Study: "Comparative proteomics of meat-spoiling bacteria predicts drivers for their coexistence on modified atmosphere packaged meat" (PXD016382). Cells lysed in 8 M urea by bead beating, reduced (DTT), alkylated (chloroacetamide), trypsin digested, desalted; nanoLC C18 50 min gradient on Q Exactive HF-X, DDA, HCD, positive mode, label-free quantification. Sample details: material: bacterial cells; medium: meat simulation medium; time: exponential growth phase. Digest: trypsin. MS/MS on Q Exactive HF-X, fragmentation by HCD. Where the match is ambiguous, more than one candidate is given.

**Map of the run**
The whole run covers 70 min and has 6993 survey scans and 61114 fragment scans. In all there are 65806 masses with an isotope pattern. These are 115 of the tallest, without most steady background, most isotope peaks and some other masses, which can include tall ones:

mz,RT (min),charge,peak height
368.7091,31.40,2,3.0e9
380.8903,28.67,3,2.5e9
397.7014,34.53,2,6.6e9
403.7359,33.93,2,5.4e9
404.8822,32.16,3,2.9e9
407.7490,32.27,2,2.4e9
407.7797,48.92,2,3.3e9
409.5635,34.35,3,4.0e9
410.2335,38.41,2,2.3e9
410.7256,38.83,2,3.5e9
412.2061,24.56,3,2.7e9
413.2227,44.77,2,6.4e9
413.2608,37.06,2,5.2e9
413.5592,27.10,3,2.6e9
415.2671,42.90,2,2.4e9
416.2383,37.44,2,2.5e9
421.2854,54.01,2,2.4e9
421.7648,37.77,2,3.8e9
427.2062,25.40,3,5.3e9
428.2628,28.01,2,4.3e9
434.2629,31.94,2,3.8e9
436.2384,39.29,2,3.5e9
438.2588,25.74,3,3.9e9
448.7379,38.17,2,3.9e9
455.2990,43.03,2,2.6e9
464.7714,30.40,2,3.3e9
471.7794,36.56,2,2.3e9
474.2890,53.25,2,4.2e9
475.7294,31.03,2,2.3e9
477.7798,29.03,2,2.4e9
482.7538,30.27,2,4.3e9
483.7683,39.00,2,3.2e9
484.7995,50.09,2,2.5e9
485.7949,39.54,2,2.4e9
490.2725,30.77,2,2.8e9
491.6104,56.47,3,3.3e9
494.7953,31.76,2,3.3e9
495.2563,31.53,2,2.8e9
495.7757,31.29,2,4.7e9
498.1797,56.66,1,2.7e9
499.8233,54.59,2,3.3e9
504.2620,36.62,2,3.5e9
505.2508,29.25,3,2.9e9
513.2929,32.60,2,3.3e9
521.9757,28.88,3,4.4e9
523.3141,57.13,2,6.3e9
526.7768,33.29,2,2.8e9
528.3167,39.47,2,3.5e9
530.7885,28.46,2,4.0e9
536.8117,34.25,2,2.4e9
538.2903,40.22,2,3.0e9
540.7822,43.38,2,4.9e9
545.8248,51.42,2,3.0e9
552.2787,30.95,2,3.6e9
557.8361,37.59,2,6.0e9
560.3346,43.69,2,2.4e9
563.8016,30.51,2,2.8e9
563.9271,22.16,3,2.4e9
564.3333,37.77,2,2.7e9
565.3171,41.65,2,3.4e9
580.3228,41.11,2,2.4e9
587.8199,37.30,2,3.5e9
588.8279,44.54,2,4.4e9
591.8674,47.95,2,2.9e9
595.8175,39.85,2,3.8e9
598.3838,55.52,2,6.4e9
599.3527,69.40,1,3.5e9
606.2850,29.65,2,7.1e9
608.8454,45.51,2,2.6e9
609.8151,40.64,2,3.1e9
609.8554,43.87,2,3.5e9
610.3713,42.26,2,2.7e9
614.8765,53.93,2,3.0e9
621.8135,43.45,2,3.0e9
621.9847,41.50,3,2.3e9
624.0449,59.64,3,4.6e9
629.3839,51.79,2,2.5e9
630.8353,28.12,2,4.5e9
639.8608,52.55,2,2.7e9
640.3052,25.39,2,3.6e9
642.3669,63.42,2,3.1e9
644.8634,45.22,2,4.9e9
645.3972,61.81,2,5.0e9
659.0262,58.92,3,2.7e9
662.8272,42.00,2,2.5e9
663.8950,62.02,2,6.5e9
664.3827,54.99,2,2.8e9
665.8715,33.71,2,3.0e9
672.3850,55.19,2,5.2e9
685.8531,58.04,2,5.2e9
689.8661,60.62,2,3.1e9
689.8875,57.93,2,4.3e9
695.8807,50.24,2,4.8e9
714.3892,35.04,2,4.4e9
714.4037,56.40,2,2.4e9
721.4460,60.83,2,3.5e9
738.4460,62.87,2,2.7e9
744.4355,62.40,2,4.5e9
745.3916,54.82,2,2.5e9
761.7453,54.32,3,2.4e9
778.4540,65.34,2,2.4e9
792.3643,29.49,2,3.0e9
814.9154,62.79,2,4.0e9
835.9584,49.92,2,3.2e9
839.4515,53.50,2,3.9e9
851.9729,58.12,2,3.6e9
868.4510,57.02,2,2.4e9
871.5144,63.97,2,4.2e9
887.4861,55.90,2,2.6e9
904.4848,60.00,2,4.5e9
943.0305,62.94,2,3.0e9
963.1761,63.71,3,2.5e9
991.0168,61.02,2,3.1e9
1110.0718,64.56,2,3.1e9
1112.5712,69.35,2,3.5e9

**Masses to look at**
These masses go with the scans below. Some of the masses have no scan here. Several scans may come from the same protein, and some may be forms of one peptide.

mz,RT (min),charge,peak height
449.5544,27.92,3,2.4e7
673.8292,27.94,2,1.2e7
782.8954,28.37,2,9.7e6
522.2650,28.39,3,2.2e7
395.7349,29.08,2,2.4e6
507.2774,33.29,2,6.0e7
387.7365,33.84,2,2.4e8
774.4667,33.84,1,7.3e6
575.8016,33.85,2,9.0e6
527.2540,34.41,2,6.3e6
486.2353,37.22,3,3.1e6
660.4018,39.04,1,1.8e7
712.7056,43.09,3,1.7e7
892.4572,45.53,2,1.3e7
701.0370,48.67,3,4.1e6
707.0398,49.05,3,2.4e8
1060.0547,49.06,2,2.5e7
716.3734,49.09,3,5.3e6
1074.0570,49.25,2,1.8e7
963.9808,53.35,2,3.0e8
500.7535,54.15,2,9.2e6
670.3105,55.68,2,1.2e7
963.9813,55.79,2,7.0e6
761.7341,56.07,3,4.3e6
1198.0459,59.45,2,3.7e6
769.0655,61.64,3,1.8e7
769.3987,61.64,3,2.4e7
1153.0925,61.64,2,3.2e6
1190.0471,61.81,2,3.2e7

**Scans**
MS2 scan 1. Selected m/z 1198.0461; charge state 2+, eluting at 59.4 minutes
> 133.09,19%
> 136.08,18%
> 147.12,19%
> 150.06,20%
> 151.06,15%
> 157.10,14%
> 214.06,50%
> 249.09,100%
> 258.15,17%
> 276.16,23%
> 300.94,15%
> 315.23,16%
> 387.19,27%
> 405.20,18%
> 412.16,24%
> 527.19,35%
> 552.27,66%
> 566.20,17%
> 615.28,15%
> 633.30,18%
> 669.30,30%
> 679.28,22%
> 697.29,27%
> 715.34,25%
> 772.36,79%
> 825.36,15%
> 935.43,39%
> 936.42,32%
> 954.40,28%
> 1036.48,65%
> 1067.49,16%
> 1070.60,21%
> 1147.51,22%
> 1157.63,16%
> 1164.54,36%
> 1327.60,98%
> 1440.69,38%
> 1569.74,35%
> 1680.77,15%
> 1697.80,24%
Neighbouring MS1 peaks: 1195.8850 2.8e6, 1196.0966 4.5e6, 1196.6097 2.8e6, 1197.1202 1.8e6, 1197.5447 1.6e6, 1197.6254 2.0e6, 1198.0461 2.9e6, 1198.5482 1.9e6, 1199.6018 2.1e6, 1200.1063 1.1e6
Interpretation: TM(+15.99)YDGLQEIYQTYGYFEEK picked at isotope +1
How sure: secure, 99%
Marked peaks: b2+ = 249.09; y10+ = 1327.60; y6+ = 772.36; y4+ = 552.27; y8+ = 1036.48; y7+ = 935.43; y11+ = 1440.69; y9+ = 1164.54; b4+ = 527.19; y12+ = 1569.74; a6+ = 669.30; b8+ = 954.40; y3-H2O+ = 387.19; b6+ = 697.29; y5+ = 715.34; y13+ = 1697.80; b3+ = 412.16; y2+ = 276.16; b6-H2O+ = 679.28; y9-NH3+ = 1147.51; y1+ = 147.12; y3+ = 405.20; imm(Y) = 136.08; b6-CH4SO+ = 633.30; b5-H2O+ = 566.20; y2-H2O+ = 258.15; b9+ = 1067.49; b7+ = 825.36; y13-NH3+ = 1680.77

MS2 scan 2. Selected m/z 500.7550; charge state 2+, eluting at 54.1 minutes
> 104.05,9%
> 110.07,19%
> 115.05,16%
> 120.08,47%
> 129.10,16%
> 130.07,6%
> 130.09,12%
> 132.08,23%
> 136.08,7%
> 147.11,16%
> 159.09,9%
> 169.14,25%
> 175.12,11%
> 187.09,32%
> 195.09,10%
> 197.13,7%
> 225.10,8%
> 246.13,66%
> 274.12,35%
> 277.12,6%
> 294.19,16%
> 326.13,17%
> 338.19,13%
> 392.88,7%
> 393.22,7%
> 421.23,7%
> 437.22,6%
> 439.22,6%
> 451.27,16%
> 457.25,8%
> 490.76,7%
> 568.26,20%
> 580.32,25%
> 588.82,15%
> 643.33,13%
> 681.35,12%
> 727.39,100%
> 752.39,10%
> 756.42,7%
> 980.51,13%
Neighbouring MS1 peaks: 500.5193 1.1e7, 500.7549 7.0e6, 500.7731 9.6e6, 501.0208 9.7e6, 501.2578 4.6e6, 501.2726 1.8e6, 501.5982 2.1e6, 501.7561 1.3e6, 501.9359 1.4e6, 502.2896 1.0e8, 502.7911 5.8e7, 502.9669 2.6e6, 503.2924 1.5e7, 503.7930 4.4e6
Interpretation: SWFELYR
How sure: secure, 99%
Marked peaks: y5+ = 727.39; a2+ = 246.13; imm(F) = 120.08; b2+ = 274.12; y4+ = 580.32; y3+ = 451.27; y2+ = 338.19; y1+ = 175.12; imm(W) = 159.09; imm(Y) = 136.08; internal FE = 277.12

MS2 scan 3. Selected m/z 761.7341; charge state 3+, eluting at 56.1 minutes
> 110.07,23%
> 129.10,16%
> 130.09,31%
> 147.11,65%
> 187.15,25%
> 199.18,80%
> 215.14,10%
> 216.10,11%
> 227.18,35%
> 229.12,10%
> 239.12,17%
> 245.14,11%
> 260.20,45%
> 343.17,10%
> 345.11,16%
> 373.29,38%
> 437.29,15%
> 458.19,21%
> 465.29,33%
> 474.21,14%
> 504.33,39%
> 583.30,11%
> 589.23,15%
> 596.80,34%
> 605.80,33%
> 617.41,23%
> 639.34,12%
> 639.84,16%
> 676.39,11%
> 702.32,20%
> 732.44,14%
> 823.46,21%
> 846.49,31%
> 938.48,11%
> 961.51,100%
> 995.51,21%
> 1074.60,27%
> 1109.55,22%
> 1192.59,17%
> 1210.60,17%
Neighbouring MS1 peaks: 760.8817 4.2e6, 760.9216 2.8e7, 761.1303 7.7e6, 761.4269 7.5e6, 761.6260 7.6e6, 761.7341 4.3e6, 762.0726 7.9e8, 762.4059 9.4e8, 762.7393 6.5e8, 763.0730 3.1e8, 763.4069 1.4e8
Interpretation: unknown

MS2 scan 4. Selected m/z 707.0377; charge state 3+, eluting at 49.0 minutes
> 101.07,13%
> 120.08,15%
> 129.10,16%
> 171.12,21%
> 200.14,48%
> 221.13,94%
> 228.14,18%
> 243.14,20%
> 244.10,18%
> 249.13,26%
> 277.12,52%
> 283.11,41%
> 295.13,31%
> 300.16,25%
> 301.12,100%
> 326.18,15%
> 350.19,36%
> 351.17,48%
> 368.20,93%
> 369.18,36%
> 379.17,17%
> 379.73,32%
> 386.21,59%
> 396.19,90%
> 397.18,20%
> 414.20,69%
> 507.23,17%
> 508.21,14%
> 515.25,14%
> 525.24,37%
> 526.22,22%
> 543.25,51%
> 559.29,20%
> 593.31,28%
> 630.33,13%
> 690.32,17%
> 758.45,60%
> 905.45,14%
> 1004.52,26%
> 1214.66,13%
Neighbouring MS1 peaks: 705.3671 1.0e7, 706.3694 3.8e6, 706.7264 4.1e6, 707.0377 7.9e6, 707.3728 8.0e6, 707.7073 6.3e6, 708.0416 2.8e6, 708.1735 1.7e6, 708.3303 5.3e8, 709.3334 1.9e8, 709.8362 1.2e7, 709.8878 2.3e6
Interpretation: TFQDGKVEPIDMPTSNVLK
How sure: probable, 90%
Marked peaks: internal QDG = 301.12; a2+ = 221.13; y7+ = 758.45; y7++ = 379.73; y9+ = 1004.52; b2+ = 249.13; y1-H2O+ = 129.10; imm(F) = 120.08; internal VEP = 326.18; b8+ = 905.45; y11+ = 1214.66; imm(Q) = 101.07

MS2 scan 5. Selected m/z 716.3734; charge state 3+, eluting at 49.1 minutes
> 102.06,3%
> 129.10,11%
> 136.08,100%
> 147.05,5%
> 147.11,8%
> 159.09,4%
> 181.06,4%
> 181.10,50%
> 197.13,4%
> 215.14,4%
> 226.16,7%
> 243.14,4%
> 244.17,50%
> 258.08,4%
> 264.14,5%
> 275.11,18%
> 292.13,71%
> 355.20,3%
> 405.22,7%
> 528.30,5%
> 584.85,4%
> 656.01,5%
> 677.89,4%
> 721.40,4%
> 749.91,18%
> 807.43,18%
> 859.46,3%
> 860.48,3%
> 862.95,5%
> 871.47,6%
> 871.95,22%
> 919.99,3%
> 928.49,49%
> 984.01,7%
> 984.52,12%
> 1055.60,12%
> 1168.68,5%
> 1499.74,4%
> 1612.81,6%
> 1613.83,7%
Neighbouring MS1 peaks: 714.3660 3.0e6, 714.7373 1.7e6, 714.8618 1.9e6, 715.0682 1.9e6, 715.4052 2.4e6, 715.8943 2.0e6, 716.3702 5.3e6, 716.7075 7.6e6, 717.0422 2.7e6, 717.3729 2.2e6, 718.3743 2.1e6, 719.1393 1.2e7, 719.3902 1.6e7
Interpretation: YQLEDGSWIAIRPSGTEPK
How sure: secure, 99%
Marked peaks: imm(Y) = 136.08; b2+ = 292.13; y2+ = 244.17; y17++ = 928.49; y16++ = 871.95; y15++ = 807.43; b2-NH3+ = 275.11; y14++ = 749.91; y10+ = 1055.60; y18-NH3++ 13C = 984.52; y1-H2O+ = 129.10; y1+ = 147.11; y18-NH3++ = 984.01; b3+ = 405.22; y2-H2O+ = 226.16; y8+ = 871.47; y11+ = 1168.68; y10++ = 528.30; a2+ = 264.14; y16-H2O++ = 862.95; internal LE-CO = 215.14; y12++ = 677.89; imm(W) = 159.09; y11++ = 584.85; y13++ = 721.40; internal LE = 243.14; y3-H2O+ = 355.20; imm(E) = 102.06

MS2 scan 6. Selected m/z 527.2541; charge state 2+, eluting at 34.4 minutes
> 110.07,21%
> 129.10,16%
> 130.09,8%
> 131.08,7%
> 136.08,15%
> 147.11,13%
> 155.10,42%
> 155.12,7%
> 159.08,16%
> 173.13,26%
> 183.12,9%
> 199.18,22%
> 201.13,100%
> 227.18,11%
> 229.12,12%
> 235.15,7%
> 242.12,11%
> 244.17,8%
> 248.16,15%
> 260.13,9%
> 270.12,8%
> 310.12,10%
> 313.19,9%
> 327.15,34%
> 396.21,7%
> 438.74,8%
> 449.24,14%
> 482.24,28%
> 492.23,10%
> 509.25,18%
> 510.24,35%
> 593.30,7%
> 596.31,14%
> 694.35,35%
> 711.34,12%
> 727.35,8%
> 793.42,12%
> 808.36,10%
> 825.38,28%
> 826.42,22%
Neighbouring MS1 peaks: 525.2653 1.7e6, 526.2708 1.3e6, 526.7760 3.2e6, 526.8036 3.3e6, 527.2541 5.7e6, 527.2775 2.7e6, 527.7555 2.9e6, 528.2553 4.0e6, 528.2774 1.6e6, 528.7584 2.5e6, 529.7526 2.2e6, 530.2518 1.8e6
Interpretation: DLNDFSNTK
How sure: secure, 99%
Marked peaks: a2+ = 201.13; y7+ = 825.38; y1-H2O+ = 129.10; y2+ = 248.16; y5+ = 596.31; y4+ = 449.24; y1+ = 147.11; y6+ = 711.34; b2+ = 229.12; y7-NH3+ = 808.36; y1-NH3+ = 130.09
Probable second peptide in the scan: TGTVTMDVTK/2 at m/z 526.78, with b2+ = 159.08; b3+ = 260.13; y5+ = 593.30; y6+ = 694.35; y7+ = 793.42

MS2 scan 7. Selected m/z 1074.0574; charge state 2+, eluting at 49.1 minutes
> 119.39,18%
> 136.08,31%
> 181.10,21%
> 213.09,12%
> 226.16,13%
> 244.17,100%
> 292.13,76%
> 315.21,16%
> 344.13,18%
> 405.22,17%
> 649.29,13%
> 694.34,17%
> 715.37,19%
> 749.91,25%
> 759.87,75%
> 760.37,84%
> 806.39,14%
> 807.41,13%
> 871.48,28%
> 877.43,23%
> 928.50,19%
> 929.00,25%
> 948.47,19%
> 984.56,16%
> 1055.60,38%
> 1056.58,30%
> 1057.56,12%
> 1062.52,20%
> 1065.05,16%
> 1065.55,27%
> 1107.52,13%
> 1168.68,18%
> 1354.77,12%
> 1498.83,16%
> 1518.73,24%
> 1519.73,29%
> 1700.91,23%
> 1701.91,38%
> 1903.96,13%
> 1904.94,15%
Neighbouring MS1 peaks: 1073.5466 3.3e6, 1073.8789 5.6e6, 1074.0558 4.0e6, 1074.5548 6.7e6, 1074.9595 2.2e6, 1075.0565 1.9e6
Same neutral mass as scan 5, in a different charge state and at about the same time. The peaks in common include that scan's b2+, b3+, y2+, y8+, y10+, y11+, y14++ and y17++.
Interpretation: YQLEDGSWIAIRPSGTEPK
How sure: secure, 99%
Marked peaks: y2+ = 244.17; b2+ = 292.13; y10+ = 1055.60; imm(Y) = 136.08; y8+ = 871.48; prec-NH3++ = 1065.55; y14++ = 749.91; y17++ 13C = 929.00; y17++ = 928.50; y7+ = 715.37; y11+ = 1168.68; b3+ = 405.22; y14+ = 1498.83; prec-H2O++ = 1065.05; y9+ = 984.56; y2-H2O+ = 226.16; b5+ = 649.29; y12+ = 1354.77

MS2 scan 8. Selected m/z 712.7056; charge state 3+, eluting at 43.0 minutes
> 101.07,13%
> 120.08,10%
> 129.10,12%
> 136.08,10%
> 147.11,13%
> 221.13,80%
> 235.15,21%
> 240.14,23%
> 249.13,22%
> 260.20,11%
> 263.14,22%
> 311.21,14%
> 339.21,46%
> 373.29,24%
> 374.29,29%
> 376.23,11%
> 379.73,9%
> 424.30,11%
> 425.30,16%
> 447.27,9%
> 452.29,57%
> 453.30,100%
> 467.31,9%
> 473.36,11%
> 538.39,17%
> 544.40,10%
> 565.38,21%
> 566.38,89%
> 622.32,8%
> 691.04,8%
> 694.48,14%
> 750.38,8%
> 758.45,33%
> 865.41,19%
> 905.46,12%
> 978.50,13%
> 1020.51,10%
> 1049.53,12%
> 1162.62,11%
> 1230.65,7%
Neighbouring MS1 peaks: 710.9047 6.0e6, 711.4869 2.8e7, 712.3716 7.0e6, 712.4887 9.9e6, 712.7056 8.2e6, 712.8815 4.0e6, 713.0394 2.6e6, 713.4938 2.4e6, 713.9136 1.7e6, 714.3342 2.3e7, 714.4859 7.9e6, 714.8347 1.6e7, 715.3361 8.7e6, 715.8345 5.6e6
Interpretation: TFQDGKVEPIDM(+15.99)PTSNVLK picked at isotope +1
How sure: probable, 90%
Marked peaks: a2+ = 221.13; y7+ = 758.45; b2+ = 249.13; y1+ = 147.11; imm(Q) = 101.07; y1-H2O+ = 129.10; y2+ = 260.20; y9+ = 1020.51; imm(F) = 120.08; y7++ = 379.73; prec-CH4SO+++ = 691.04; y11+ = 1230.65

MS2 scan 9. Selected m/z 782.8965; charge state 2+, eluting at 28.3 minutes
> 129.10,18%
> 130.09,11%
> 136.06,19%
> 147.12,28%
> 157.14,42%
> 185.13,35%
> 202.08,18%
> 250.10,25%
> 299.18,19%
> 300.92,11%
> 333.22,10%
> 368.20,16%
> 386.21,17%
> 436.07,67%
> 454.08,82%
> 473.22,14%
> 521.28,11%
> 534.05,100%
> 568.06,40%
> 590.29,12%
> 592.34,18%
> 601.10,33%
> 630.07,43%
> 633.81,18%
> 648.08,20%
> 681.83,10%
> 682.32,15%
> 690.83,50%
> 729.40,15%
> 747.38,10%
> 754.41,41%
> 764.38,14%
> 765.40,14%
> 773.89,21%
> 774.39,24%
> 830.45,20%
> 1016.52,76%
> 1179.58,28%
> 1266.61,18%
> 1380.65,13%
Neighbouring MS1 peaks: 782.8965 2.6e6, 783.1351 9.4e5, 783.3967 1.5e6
Interpretation: ALNSYGETHSTASVK
How sure: secure, 99%
Marked peaks: y10+ = 1016.52; y13++ = 690.83; a2+ = 157.14; b2+ = 185.13; y11+ = 1179.58; y1+ = 147.12; prec-NH3++ = 774.39; prec-H2O++ = 773.89; y8+ = 830.45; b3+ = 299.18; y6+ = 592.34; y12++ = 633.81; y12+ = 1266.61; y1-H2O+ = 129.10; internal NS = 202.08; b4+ = 386.21; b4-H2O+ = 368.20; y7+ = 729.40; y13-NH3++ = 682.32; y13+ = 1380.65; y11++ = 590.29; y1-NH3+ = 130.09; y13-H2O++ = 681.83; y14++ = 747.38; y3+ = 333.22

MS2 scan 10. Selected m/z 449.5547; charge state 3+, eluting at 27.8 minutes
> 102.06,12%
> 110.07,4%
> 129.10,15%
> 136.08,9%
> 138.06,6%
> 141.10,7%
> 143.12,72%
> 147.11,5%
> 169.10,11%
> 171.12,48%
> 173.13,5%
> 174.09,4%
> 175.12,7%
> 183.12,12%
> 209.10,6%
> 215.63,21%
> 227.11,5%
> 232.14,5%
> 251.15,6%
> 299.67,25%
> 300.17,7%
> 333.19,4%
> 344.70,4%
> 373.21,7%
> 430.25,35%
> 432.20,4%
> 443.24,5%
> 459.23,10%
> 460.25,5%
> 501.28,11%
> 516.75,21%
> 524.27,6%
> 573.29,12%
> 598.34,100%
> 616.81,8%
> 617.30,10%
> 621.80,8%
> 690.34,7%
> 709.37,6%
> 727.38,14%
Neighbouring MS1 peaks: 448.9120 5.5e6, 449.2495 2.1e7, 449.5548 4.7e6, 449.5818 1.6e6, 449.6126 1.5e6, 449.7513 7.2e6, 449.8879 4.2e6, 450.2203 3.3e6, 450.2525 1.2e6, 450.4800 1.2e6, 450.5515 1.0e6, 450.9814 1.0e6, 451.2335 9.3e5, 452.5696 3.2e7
Interpretation: NSLDNDRDIER
How sure: probable, 90%
Marked peaks: y8++ = 516.75; imm(E) = 102.06; y9++ = 573.29; y7++ = 459.23; y10++ = 616.81; y1+ = 175.12; a2+ = 174.09; y5++ = 344.70
Probable second peptide in the scan: GIEPAPTGR/2 at m/z 449.25, with b2+ = 171.12; y2+ = 232.14; y3+ = 333.19; y4+ = 430.25; y5+ = 501.28; y6+ = 598.34; y7+ = 727.38

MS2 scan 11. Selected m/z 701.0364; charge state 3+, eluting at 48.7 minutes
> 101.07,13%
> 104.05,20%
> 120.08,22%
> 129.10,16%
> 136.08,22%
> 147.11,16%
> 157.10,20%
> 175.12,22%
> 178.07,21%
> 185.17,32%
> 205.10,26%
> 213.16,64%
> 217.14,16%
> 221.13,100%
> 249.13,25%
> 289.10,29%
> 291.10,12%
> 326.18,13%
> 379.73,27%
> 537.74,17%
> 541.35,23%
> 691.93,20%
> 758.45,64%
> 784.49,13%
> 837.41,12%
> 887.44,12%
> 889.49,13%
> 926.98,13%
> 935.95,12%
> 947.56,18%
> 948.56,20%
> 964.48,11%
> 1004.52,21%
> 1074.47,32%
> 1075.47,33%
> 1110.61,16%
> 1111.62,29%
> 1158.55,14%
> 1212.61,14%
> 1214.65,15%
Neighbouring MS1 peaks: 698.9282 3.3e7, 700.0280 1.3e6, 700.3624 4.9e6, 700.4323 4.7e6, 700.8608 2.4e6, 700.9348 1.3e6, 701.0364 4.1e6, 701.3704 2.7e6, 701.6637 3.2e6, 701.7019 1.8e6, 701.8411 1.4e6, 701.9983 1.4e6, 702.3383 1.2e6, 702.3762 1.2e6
Interpretation: TFQD(-18.01)GKVEPIDMPTSNVLK
How sure: outside chance, 25%
Runners-up: TFQDGKVE(-18.01)PIDMPTSNVLK [outside chance, 10%]; other [favoured, 65%]
Positional isomers that this scan does not fully resolve.
Marked peaks (top candidate): a2+ = 221.13; y7+ = 758.45; y7++ = 379.73; b2+ = 249.13; imm(F) = 120.08; y9+ = 1004.52; imm(M) = 104.05; y1-H2O+ = 129.10; y1+ = 147.11; y11+ = 1214.65; b11+ = 1212.61; imm(Q) = 101.07; y17++ = 926.98; y8+ = 889.49; internal VEP = 326.18; b8+ = 887.44

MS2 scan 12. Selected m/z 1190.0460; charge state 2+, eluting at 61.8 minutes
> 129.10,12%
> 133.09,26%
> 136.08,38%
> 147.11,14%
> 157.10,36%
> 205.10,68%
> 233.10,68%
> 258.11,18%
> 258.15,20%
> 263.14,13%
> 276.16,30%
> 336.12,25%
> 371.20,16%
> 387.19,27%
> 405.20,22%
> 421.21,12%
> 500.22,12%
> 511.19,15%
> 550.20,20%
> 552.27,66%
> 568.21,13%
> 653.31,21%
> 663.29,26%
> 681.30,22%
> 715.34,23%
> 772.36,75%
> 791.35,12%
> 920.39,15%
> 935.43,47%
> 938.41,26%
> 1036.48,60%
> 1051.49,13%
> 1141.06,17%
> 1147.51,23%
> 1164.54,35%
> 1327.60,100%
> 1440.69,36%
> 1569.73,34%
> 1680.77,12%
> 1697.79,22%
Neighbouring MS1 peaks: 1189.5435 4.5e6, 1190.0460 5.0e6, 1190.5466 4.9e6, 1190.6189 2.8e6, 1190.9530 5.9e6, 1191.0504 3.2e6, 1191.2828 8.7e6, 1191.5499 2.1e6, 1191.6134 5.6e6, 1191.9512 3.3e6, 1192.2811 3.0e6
Interpretation: TMYDGLQEIYQTYGYFEEK picked at isotope +1
How sure: secure, 99%
Marked peaks: y10+ = 1327.60; y6+ = 772.36; b2+ = 233.10; a2+ = 205.10; y4+ = 552.27; y8+ = 1036.48; y7+ = 935.43; imm(Y) = 136.08; y11+ = 1440.69; y9+ = 1164.54; y12+ = 1569.73; y2+ = 276.16; y3-H2O+ = 387.19; b6-H2O+ = 663.29; b8+ = 938.41; internal YDG = 336.12; y5+ = 715.34; y9-NH3+ = 1147.51; y13+ = 1697.79; y3+ = 405.20; b6+ = 681.30; a6+ = 653.31; y2-H2O+ = 258.15; b5-H2O+ = 550.20; internal QE = 258.11; internal LQE = 371.20; b8-H2O+ = 920.39; b4+ = 511.19; y1+ = 147.11; b5+ = 568.21; b9+ = 1051.49; y1-H2O+ = 129.10; b7-H2O+ = 791.35; y13-NH3+ = 1680.77

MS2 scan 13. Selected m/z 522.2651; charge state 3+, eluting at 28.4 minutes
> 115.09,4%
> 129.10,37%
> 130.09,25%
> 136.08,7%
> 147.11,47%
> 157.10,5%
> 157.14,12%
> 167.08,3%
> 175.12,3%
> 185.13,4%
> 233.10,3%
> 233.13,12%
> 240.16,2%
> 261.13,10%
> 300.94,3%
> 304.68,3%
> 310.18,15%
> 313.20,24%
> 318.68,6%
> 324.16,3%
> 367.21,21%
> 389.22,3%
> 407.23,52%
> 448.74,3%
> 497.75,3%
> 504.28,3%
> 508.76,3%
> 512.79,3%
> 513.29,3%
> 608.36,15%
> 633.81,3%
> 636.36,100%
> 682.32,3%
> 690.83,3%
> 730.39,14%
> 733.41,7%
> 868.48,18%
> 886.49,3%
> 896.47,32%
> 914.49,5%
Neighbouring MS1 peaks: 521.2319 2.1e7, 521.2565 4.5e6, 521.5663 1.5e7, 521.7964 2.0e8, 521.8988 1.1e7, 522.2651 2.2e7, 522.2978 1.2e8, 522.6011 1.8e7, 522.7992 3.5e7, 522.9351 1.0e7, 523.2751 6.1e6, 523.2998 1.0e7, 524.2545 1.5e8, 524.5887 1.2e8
The same neutral mass as scan 9, at another charge and at about the same time. Recurring here: that scan's b2+, y1+, y12++ and y13++.
Interpretation: ALNSYGETHSTASVK
How sure: probable, 90%
Marked peaks: y1+ = 147.11; y1-H2O+ = 129.10; y1-NH3+ = 130.09; a2+ = 157.14; imm(Y) = 136.08; b2+ = 185.13; y12++ = 633.81; y13++ = 690.83; y10++ = 508.76; y13-NH3++ = 682.32
Probable second peptide in the scan: GVRPPEPYK/2 at m/z 521.80, with b2+ = 157.10; y2+ = 310.18; b3+ = 313.20; y3+ = 407.23; b6+ = 636.36; y6+ = 730.39; b7+ = 733.41; y7+ = 886.49; b8+ = 896.47

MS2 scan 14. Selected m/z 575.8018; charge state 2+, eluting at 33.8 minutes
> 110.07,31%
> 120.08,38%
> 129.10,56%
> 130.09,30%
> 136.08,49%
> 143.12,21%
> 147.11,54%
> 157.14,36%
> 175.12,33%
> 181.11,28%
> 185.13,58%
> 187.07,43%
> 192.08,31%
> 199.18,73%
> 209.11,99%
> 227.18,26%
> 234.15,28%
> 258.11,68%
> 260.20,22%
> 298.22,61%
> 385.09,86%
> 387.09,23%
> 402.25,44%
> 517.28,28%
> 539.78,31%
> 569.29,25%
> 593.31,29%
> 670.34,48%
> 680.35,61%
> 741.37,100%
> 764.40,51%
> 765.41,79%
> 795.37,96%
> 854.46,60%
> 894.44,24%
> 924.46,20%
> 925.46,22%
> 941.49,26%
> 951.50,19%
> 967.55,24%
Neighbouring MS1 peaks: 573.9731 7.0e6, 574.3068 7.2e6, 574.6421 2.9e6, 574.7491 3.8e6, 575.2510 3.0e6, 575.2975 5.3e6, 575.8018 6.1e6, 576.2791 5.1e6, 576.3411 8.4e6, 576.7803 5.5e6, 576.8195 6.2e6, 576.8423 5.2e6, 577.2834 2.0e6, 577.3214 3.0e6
Interpretation: AHQNEYFLK picked at isotope +1
How sure: secure, 99%
Marked peaks: b2+ = 209.11; y1-H2O+ = 129.10; y1+ = 147.11; imm(Y) = 136.08; imm(F) = 120.08; imm(H) = 110.07; y8++ = 539.78; y1-NH3+ = 130.09; a2+ = 181.11; y7+ = 941.49; y2+ = 260.20; y7-NH3+ 13C = 925.46; y7-NH3+ = 924.46

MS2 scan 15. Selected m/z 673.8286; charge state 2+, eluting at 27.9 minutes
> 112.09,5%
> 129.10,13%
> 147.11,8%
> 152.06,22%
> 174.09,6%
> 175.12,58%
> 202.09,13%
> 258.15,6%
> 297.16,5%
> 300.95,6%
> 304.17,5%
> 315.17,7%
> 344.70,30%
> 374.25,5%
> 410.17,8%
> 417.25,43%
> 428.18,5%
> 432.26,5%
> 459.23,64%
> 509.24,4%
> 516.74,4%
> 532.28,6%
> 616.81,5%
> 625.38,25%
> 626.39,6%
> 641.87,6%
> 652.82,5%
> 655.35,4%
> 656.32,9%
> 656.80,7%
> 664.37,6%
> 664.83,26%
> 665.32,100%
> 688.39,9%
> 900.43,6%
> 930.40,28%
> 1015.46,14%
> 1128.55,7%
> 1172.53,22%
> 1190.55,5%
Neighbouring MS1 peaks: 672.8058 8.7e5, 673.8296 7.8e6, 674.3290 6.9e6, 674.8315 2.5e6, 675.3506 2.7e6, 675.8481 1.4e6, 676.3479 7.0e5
The same neutral mass as scan 10, at another charge and at about the same time. Recurring here: scan 10's y1+, y5++, y7++, y8++ and y10++.
Interpretation: NSLDNDRDIER
How sure: secure, 99%
Marked peaks: prec-NH3++ = 665.32; y7++ = 459.23; y1+ = 175.12; y3+ = 417.25; y5++ = 344.70; b8+ = 930.40; prec-H2O++ = 664.83; b10+ = 1172.53; y8-NH3+ = 1015.46; b2+ = 202.09; y5+ = 688.39; b3+ = 315.17; y9-NH3+ = 1128.55; a2+ = 174.09; y7-NH3+ = 900.43; y4+ = 532.28; b3-H2O+ = 297.16; y2+ = 304.17; imm(R-NH3) = 112.09; y10++ = 616.81; y8++ = 516.74

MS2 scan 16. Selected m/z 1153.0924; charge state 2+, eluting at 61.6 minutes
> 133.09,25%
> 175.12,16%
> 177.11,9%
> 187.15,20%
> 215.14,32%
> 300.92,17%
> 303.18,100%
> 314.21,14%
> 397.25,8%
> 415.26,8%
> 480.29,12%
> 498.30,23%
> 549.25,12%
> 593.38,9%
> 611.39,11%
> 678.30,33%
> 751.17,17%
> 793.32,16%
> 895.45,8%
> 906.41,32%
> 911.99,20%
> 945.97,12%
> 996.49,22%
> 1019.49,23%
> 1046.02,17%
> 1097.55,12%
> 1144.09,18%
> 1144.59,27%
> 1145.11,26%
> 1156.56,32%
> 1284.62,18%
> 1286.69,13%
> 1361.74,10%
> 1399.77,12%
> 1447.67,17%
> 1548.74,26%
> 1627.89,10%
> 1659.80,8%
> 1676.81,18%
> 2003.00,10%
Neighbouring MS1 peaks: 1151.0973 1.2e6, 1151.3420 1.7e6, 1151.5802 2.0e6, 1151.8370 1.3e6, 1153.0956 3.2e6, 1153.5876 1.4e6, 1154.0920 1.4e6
Interpretation: TIVTTLQTYQHILDEMDQR
How sure: secure, 99%
Marked peaks: y2+ = 303.18; y5+ = 678.30; b2+ = 215.14; y9+ = 1156.56; y7+ = 906.41; prec-NH3++ = 1144.59; y12+ = 1548.74; y8+ = 1019.49; b5-H2O+ = 498.30; y16++ = 996.49; a2+ = 187.15; prec-H2O++ = 1144.09; y10+ = 1284.62; y13+ = 1676.81; y17++ = 1046.02; y11+ = 1447.67; y6+ = 793.32; y1+ = 175.12; b3+ = 314.21; b11+ = 1286.69; y15++ = 945.97; b12+ = 1399.77; y4+ = 549.25; b6-H2O+ = 611.39; b17+ = 2003.00; b14+ = 1627.89; b4-H2O+ = 397.25; b4+ = 415.26; y14++ = 895.45

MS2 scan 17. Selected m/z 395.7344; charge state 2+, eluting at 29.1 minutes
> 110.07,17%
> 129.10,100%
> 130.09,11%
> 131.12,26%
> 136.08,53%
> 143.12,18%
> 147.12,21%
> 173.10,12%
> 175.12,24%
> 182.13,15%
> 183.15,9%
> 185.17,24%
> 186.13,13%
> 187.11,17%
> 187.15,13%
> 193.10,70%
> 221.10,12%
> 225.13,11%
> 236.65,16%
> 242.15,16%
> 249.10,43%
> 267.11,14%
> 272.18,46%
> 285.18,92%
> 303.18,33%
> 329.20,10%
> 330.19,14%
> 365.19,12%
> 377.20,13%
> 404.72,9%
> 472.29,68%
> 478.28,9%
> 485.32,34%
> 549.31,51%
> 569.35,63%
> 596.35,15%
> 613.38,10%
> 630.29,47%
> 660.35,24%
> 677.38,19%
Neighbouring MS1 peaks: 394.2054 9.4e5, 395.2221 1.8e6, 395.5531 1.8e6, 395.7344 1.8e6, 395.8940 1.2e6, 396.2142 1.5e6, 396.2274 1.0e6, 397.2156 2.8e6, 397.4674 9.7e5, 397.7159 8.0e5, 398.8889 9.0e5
Interpretation: IQALM(+15.99)AK
How sure: secure, 99%
Marked peaks: y1-H2O+ = 129.10; y5+ = 549.31; y5-CH4SO+ = 485.32; y6-NH3+ = 660.35; y1+ = 147.12; y6+ = 677.38; b2+ = 242.15; y3+ = 365.19; b2-NH3+ = 225.13; y1-NH3+ = 130.09; y6-CH4SO+ = 613.38; y4+ = 478.28

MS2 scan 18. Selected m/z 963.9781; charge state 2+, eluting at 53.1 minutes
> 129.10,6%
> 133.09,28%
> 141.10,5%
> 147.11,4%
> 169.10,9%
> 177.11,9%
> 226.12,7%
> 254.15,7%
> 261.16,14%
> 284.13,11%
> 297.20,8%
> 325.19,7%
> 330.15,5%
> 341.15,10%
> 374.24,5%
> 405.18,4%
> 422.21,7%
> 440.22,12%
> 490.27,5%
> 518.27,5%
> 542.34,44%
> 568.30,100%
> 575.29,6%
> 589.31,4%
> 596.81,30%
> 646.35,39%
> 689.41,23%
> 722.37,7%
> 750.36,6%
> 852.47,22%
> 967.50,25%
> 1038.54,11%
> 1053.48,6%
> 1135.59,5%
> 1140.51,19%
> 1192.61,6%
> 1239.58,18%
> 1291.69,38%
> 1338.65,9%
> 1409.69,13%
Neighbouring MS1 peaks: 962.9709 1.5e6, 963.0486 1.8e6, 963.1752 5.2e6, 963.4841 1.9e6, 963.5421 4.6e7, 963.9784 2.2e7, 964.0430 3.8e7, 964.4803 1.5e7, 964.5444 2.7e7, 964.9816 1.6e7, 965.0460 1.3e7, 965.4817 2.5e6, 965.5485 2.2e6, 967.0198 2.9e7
Interpretation: EFAGIAVVSSEDFGNQTR
How sure: secure, 99%
Marked peaks: y10+ = 1140.51; y11+ = 1239.58; b14+ = 1409.69; y12+ = 1338.65; y6+ = 722.37; y5+ = 575.29; y9+ = 1053.48; b5+ = 518.27; a5+ = 490.27; b3-H2O+ = 330.15; b4+ = 405.18; b6+ = 589.31

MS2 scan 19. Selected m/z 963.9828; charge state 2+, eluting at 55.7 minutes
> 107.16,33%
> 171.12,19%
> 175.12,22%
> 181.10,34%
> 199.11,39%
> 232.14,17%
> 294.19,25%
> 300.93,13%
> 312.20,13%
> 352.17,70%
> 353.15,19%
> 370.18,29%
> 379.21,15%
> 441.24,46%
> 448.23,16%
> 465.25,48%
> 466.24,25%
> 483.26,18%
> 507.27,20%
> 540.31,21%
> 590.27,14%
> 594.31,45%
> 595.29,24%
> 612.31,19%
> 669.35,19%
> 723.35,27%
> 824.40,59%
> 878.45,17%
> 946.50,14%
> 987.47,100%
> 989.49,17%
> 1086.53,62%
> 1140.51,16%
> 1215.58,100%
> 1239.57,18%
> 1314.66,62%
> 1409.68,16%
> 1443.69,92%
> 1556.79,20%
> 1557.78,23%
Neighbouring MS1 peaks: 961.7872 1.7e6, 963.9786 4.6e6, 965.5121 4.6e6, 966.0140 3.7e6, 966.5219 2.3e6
Interpretation: GNPTIEVEVYTESGAFGR picked at isotope +1
How sure: probable, 90%
Marked peaks: y9+ = 987.47; y11+ = 1215.58; y13+ = 1443.69; b4-H2O+ = 352.17; y10+ = 1086.53; y12+ = 1314.66; y8+ = 824.40; b5-H2O+ = 465.25; internal PTIE = 441.24; y6+ = 594.31; internal PT = 199.11; internal PT-H2O = 181.10; b4+ = 370.18; y7+ = 723.35; internal PTI-H2O = 294.19; b5-NH3+ = 466.24; y14+ 13C = 1557.78; y1+ = 175.12; internal PTIEV = 540.31; y14+ = 1556.79; y5+ = 507.27; b4-NH3+ = 353.15; internal PTIEVE = 669.35; b6+ = 612.31; internal PT-CO = 171.12; b5+ = 483.26; y2+ = 232.14; y3+ = 379.21; internal PTI = 312.20

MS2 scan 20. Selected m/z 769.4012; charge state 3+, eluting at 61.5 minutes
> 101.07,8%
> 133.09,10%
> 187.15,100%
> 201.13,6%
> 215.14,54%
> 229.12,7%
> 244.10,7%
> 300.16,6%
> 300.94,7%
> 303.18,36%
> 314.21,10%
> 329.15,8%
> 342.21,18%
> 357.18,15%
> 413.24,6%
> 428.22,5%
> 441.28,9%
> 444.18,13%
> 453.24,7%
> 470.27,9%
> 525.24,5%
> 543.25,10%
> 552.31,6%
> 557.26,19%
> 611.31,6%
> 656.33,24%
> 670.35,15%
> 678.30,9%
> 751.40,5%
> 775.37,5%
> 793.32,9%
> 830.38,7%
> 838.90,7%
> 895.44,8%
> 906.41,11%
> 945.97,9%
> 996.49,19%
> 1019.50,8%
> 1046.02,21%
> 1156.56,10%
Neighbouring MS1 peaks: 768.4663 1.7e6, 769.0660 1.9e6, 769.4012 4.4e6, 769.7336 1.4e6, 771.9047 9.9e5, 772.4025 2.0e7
Interpretation: TIVTTLQTYQHILDEMDQR picked at isotope +1
How sure: secure, 99%
Marked peaks: a2+ = 187.15; b2+ = 215.14; y2+ = 303.18; y17++ = 1046.02; y16++ = 996.49; internal ILD = 342.21; y7+ = 906.41; b3+ = 314.21; y9+ = 1156.56; y15++ = 945.97; y6+ = 793.32; y5+ = 678.30; imm(Q) = 101.07; y14++ = 895.44; y8+ = 1019.50; internal LD = 229.12; y13-NH3++ = 830.38; internal DQ = 244.10; y13++ = 838.90; internal VT = 201.13

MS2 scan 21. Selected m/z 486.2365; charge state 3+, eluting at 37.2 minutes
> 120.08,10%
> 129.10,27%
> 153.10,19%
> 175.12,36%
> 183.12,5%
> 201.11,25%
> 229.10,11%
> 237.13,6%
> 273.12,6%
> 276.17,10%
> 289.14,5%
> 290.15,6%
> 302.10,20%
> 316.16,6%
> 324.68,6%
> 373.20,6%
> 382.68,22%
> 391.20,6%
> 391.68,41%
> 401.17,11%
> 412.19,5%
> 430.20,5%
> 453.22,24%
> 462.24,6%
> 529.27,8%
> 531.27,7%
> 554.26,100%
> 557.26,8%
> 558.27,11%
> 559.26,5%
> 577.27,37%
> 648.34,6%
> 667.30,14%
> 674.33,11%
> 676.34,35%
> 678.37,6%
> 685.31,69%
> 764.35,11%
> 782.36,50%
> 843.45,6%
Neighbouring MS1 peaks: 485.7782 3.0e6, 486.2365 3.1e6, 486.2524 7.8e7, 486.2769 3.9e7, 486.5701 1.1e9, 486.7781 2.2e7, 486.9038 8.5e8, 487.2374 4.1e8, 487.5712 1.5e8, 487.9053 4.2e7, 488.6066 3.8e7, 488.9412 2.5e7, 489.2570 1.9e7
Interpretation: no peptide assigned

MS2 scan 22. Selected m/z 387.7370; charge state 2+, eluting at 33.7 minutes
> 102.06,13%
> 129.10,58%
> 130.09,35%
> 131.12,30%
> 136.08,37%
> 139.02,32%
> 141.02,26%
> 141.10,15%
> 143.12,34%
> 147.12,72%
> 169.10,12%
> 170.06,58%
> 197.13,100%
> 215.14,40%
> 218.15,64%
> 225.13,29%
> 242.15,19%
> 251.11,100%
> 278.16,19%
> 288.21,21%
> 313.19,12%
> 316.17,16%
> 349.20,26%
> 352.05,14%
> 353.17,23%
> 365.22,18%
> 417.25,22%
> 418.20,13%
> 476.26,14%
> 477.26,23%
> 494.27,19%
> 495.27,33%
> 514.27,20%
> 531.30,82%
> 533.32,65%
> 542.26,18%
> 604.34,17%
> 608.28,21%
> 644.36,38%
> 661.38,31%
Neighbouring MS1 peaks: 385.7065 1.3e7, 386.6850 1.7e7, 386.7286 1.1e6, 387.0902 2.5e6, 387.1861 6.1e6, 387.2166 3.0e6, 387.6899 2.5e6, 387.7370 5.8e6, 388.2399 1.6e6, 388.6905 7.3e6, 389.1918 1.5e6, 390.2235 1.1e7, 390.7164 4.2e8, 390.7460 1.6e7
Compared with scan 17, the neutral mass is about 15.99 Da lighter. Recurring here: that scan's b2+ and y1+. Shifted by that mass: that scan's y3+ to 349.20, y5+ to 533.32, y6+ to 661.38.
Interpretation: IQALMAK
How sure: secure, 99%
Marked peaks: y1+ = 147.12; y5+ = 533.32; y2+ = 218.15; y1-H2O+ = 129.10; y6-NH3+ = 644.36; y1-NH3+ = 130.09; y6+ = 661.38; b2-NH3+ = 225.13; y3+ = 349.20; b2+ = 242.15; internal ALM = 316.17; b3+ = 313.19

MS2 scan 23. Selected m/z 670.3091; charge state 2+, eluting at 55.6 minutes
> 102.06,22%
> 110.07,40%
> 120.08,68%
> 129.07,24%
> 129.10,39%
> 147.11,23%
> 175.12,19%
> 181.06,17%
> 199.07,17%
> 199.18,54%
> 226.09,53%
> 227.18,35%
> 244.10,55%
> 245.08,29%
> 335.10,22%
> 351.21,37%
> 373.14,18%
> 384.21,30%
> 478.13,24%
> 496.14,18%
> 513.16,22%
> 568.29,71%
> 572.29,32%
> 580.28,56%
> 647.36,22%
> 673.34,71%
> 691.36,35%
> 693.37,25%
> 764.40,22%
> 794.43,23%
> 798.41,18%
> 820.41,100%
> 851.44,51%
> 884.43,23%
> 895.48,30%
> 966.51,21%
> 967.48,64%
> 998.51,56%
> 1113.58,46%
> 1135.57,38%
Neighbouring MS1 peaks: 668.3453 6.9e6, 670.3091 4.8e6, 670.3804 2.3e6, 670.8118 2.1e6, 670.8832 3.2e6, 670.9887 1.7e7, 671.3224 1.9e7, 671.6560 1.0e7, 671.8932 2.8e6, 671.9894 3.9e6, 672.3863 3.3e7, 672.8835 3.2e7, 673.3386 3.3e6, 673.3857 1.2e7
Interpretation: AGDEFFTSYFR
How sure: secure, 99%
Marked peaks: y6+ = 820.41; y5+ = 673.34; imm(F) = 120.08; y7+ = 967.48; b3+ = 244.10; b3-H2O+ = 226.09; y4+ = 572.29; b2+ = 129.07; imm(E) = 102.06; y1+ = 175.12; b4+ = 373.14
Probable second peptide in the scan: ENGDDVFVHFSAIGGDGFK/3 at m/z 670.99, with y1+ = 147.11; y3+ = 351.21; y6+ = 580.28; y7+ = 693.37; y8+ = 764.40; y9+ = 851.44; y10+ = 998.51; y11+ = 1135.57

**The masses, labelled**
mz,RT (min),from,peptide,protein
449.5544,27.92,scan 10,NSLDNDRDIER,Site-specific integrase (A0A5F0MQS0)
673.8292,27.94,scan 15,NSLDNDRDIER,Site-specific integrase (A0A5F0MQS0)
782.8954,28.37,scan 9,ALNSYGETHSTASVK,Site-specific integrase (A0A5F0MQS0)
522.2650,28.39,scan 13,ALNSYGETHSTASVK,Site-specific integrase (A0A5F0MQS0)
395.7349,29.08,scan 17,IQALM(+15.99)AK,Phosphoglucomutase (A0A7Z8D3Z5)
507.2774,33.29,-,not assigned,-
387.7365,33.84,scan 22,IQALMAK,Phosphoglucomutase (A0A7Z8D3Z5)
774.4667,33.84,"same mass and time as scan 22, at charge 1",IQALMAK,Phosphoglucomutase (A0A7Z8D3Z5)
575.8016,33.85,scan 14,AHQNEYFLK picked at isotope +1,Site-specific integrase (A0A5F0MQS0)
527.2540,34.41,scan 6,DLNDFSNTK,Site-specific integrase (A0A5F0MQS0)
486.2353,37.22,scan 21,not assigned,-
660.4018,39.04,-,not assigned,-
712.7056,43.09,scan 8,TFQDGKVEPIDM(+15.99)PTSNVLK picked at isotope +1,Phosphoglucomutase (A0A7Z8D3Z5)
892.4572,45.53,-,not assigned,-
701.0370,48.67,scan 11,TFQD(-18.01)GKVEPIDMPTSNVLK (only a guess),"Phosphoglucomutase (A0A7Z8D3Z5), if the peptide is right"
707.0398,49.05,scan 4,TFQDGKVEPIDMPTSNVLK,Phosphoglucomutase (A0A7Z8D3Z5)
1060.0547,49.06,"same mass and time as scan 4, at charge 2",TFQDGKVEPIDMPTSNVLK,Phosphoglucomutase (A0A7Z8D3Z5)
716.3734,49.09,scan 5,YQLEDGSWIAIRPSGTEPK,Phosphoglucomutase (A0A7Z8D3Z5)
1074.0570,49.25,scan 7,YQLEDGSWIAIRPSGTEPK,Phosphoglucomutase (A0A7Z8D3Z5)
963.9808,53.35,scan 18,EFAGIAVVSSEDFGNQTR,Phosphoglucomutase (A0A7Z8D3Z5)
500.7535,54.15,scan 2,SWFELYR,Site-specific integrase (A0A5F0MQS0)
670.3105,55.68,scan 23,AGDEFFTSYFR,Site-specific integrase (A0A5F0MQS0)
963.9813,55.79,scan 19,GNPTIEVEVYTESGAFGR picked at isotope +1,eno
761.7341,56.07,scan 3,not assigned,-
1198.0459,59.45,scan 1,TM(+15.99)YDGLQEIYQTYGYFEEK picked at isotope +1,Phosphoglucomutase (A0A7Z8D3Z5)
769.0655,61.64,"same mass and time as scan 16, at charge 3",TIVTTLQTYQHILDEMDQR,Site-specific integrase (A0A5F0MQS0)
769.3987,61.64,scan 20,TIVTTLQTYQHILDEMDQR picked at isotope +1,Site-specific integrase (A0A5F0MQS0)
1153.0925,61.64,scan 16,TIVTTLQTYQHILDEMDQR,Site-specific integrase (A0A5F0MQS0)
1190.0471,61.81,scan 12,TMYDGLQEIYQTYGYFEEK picked at isotope +1,Phosphoglucomutase (A0A7Z8D3Z5)

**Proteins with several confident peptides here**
- Scans 1, 4, 5, 7, 8, 12, 17, 18 and 22: 5 peptides of Phosphoglucomutase (CKN69_00480, A0A7Z8D3Z5). These scans cover residues 441-459, 474-480 and 488-543 of its 574 residues. Scan 11 may belong here too.
- Scans 2, 6, 9, 10, 13, 14, 15, 16, 20 and 23: 7 peptides of Site-specific integrase (CKN69_00785, A0A5F0MQS0). These scans cover residues 56-73, 77-87, 112-126, 233-241, 264-272 and 343-361 of its 377 residues.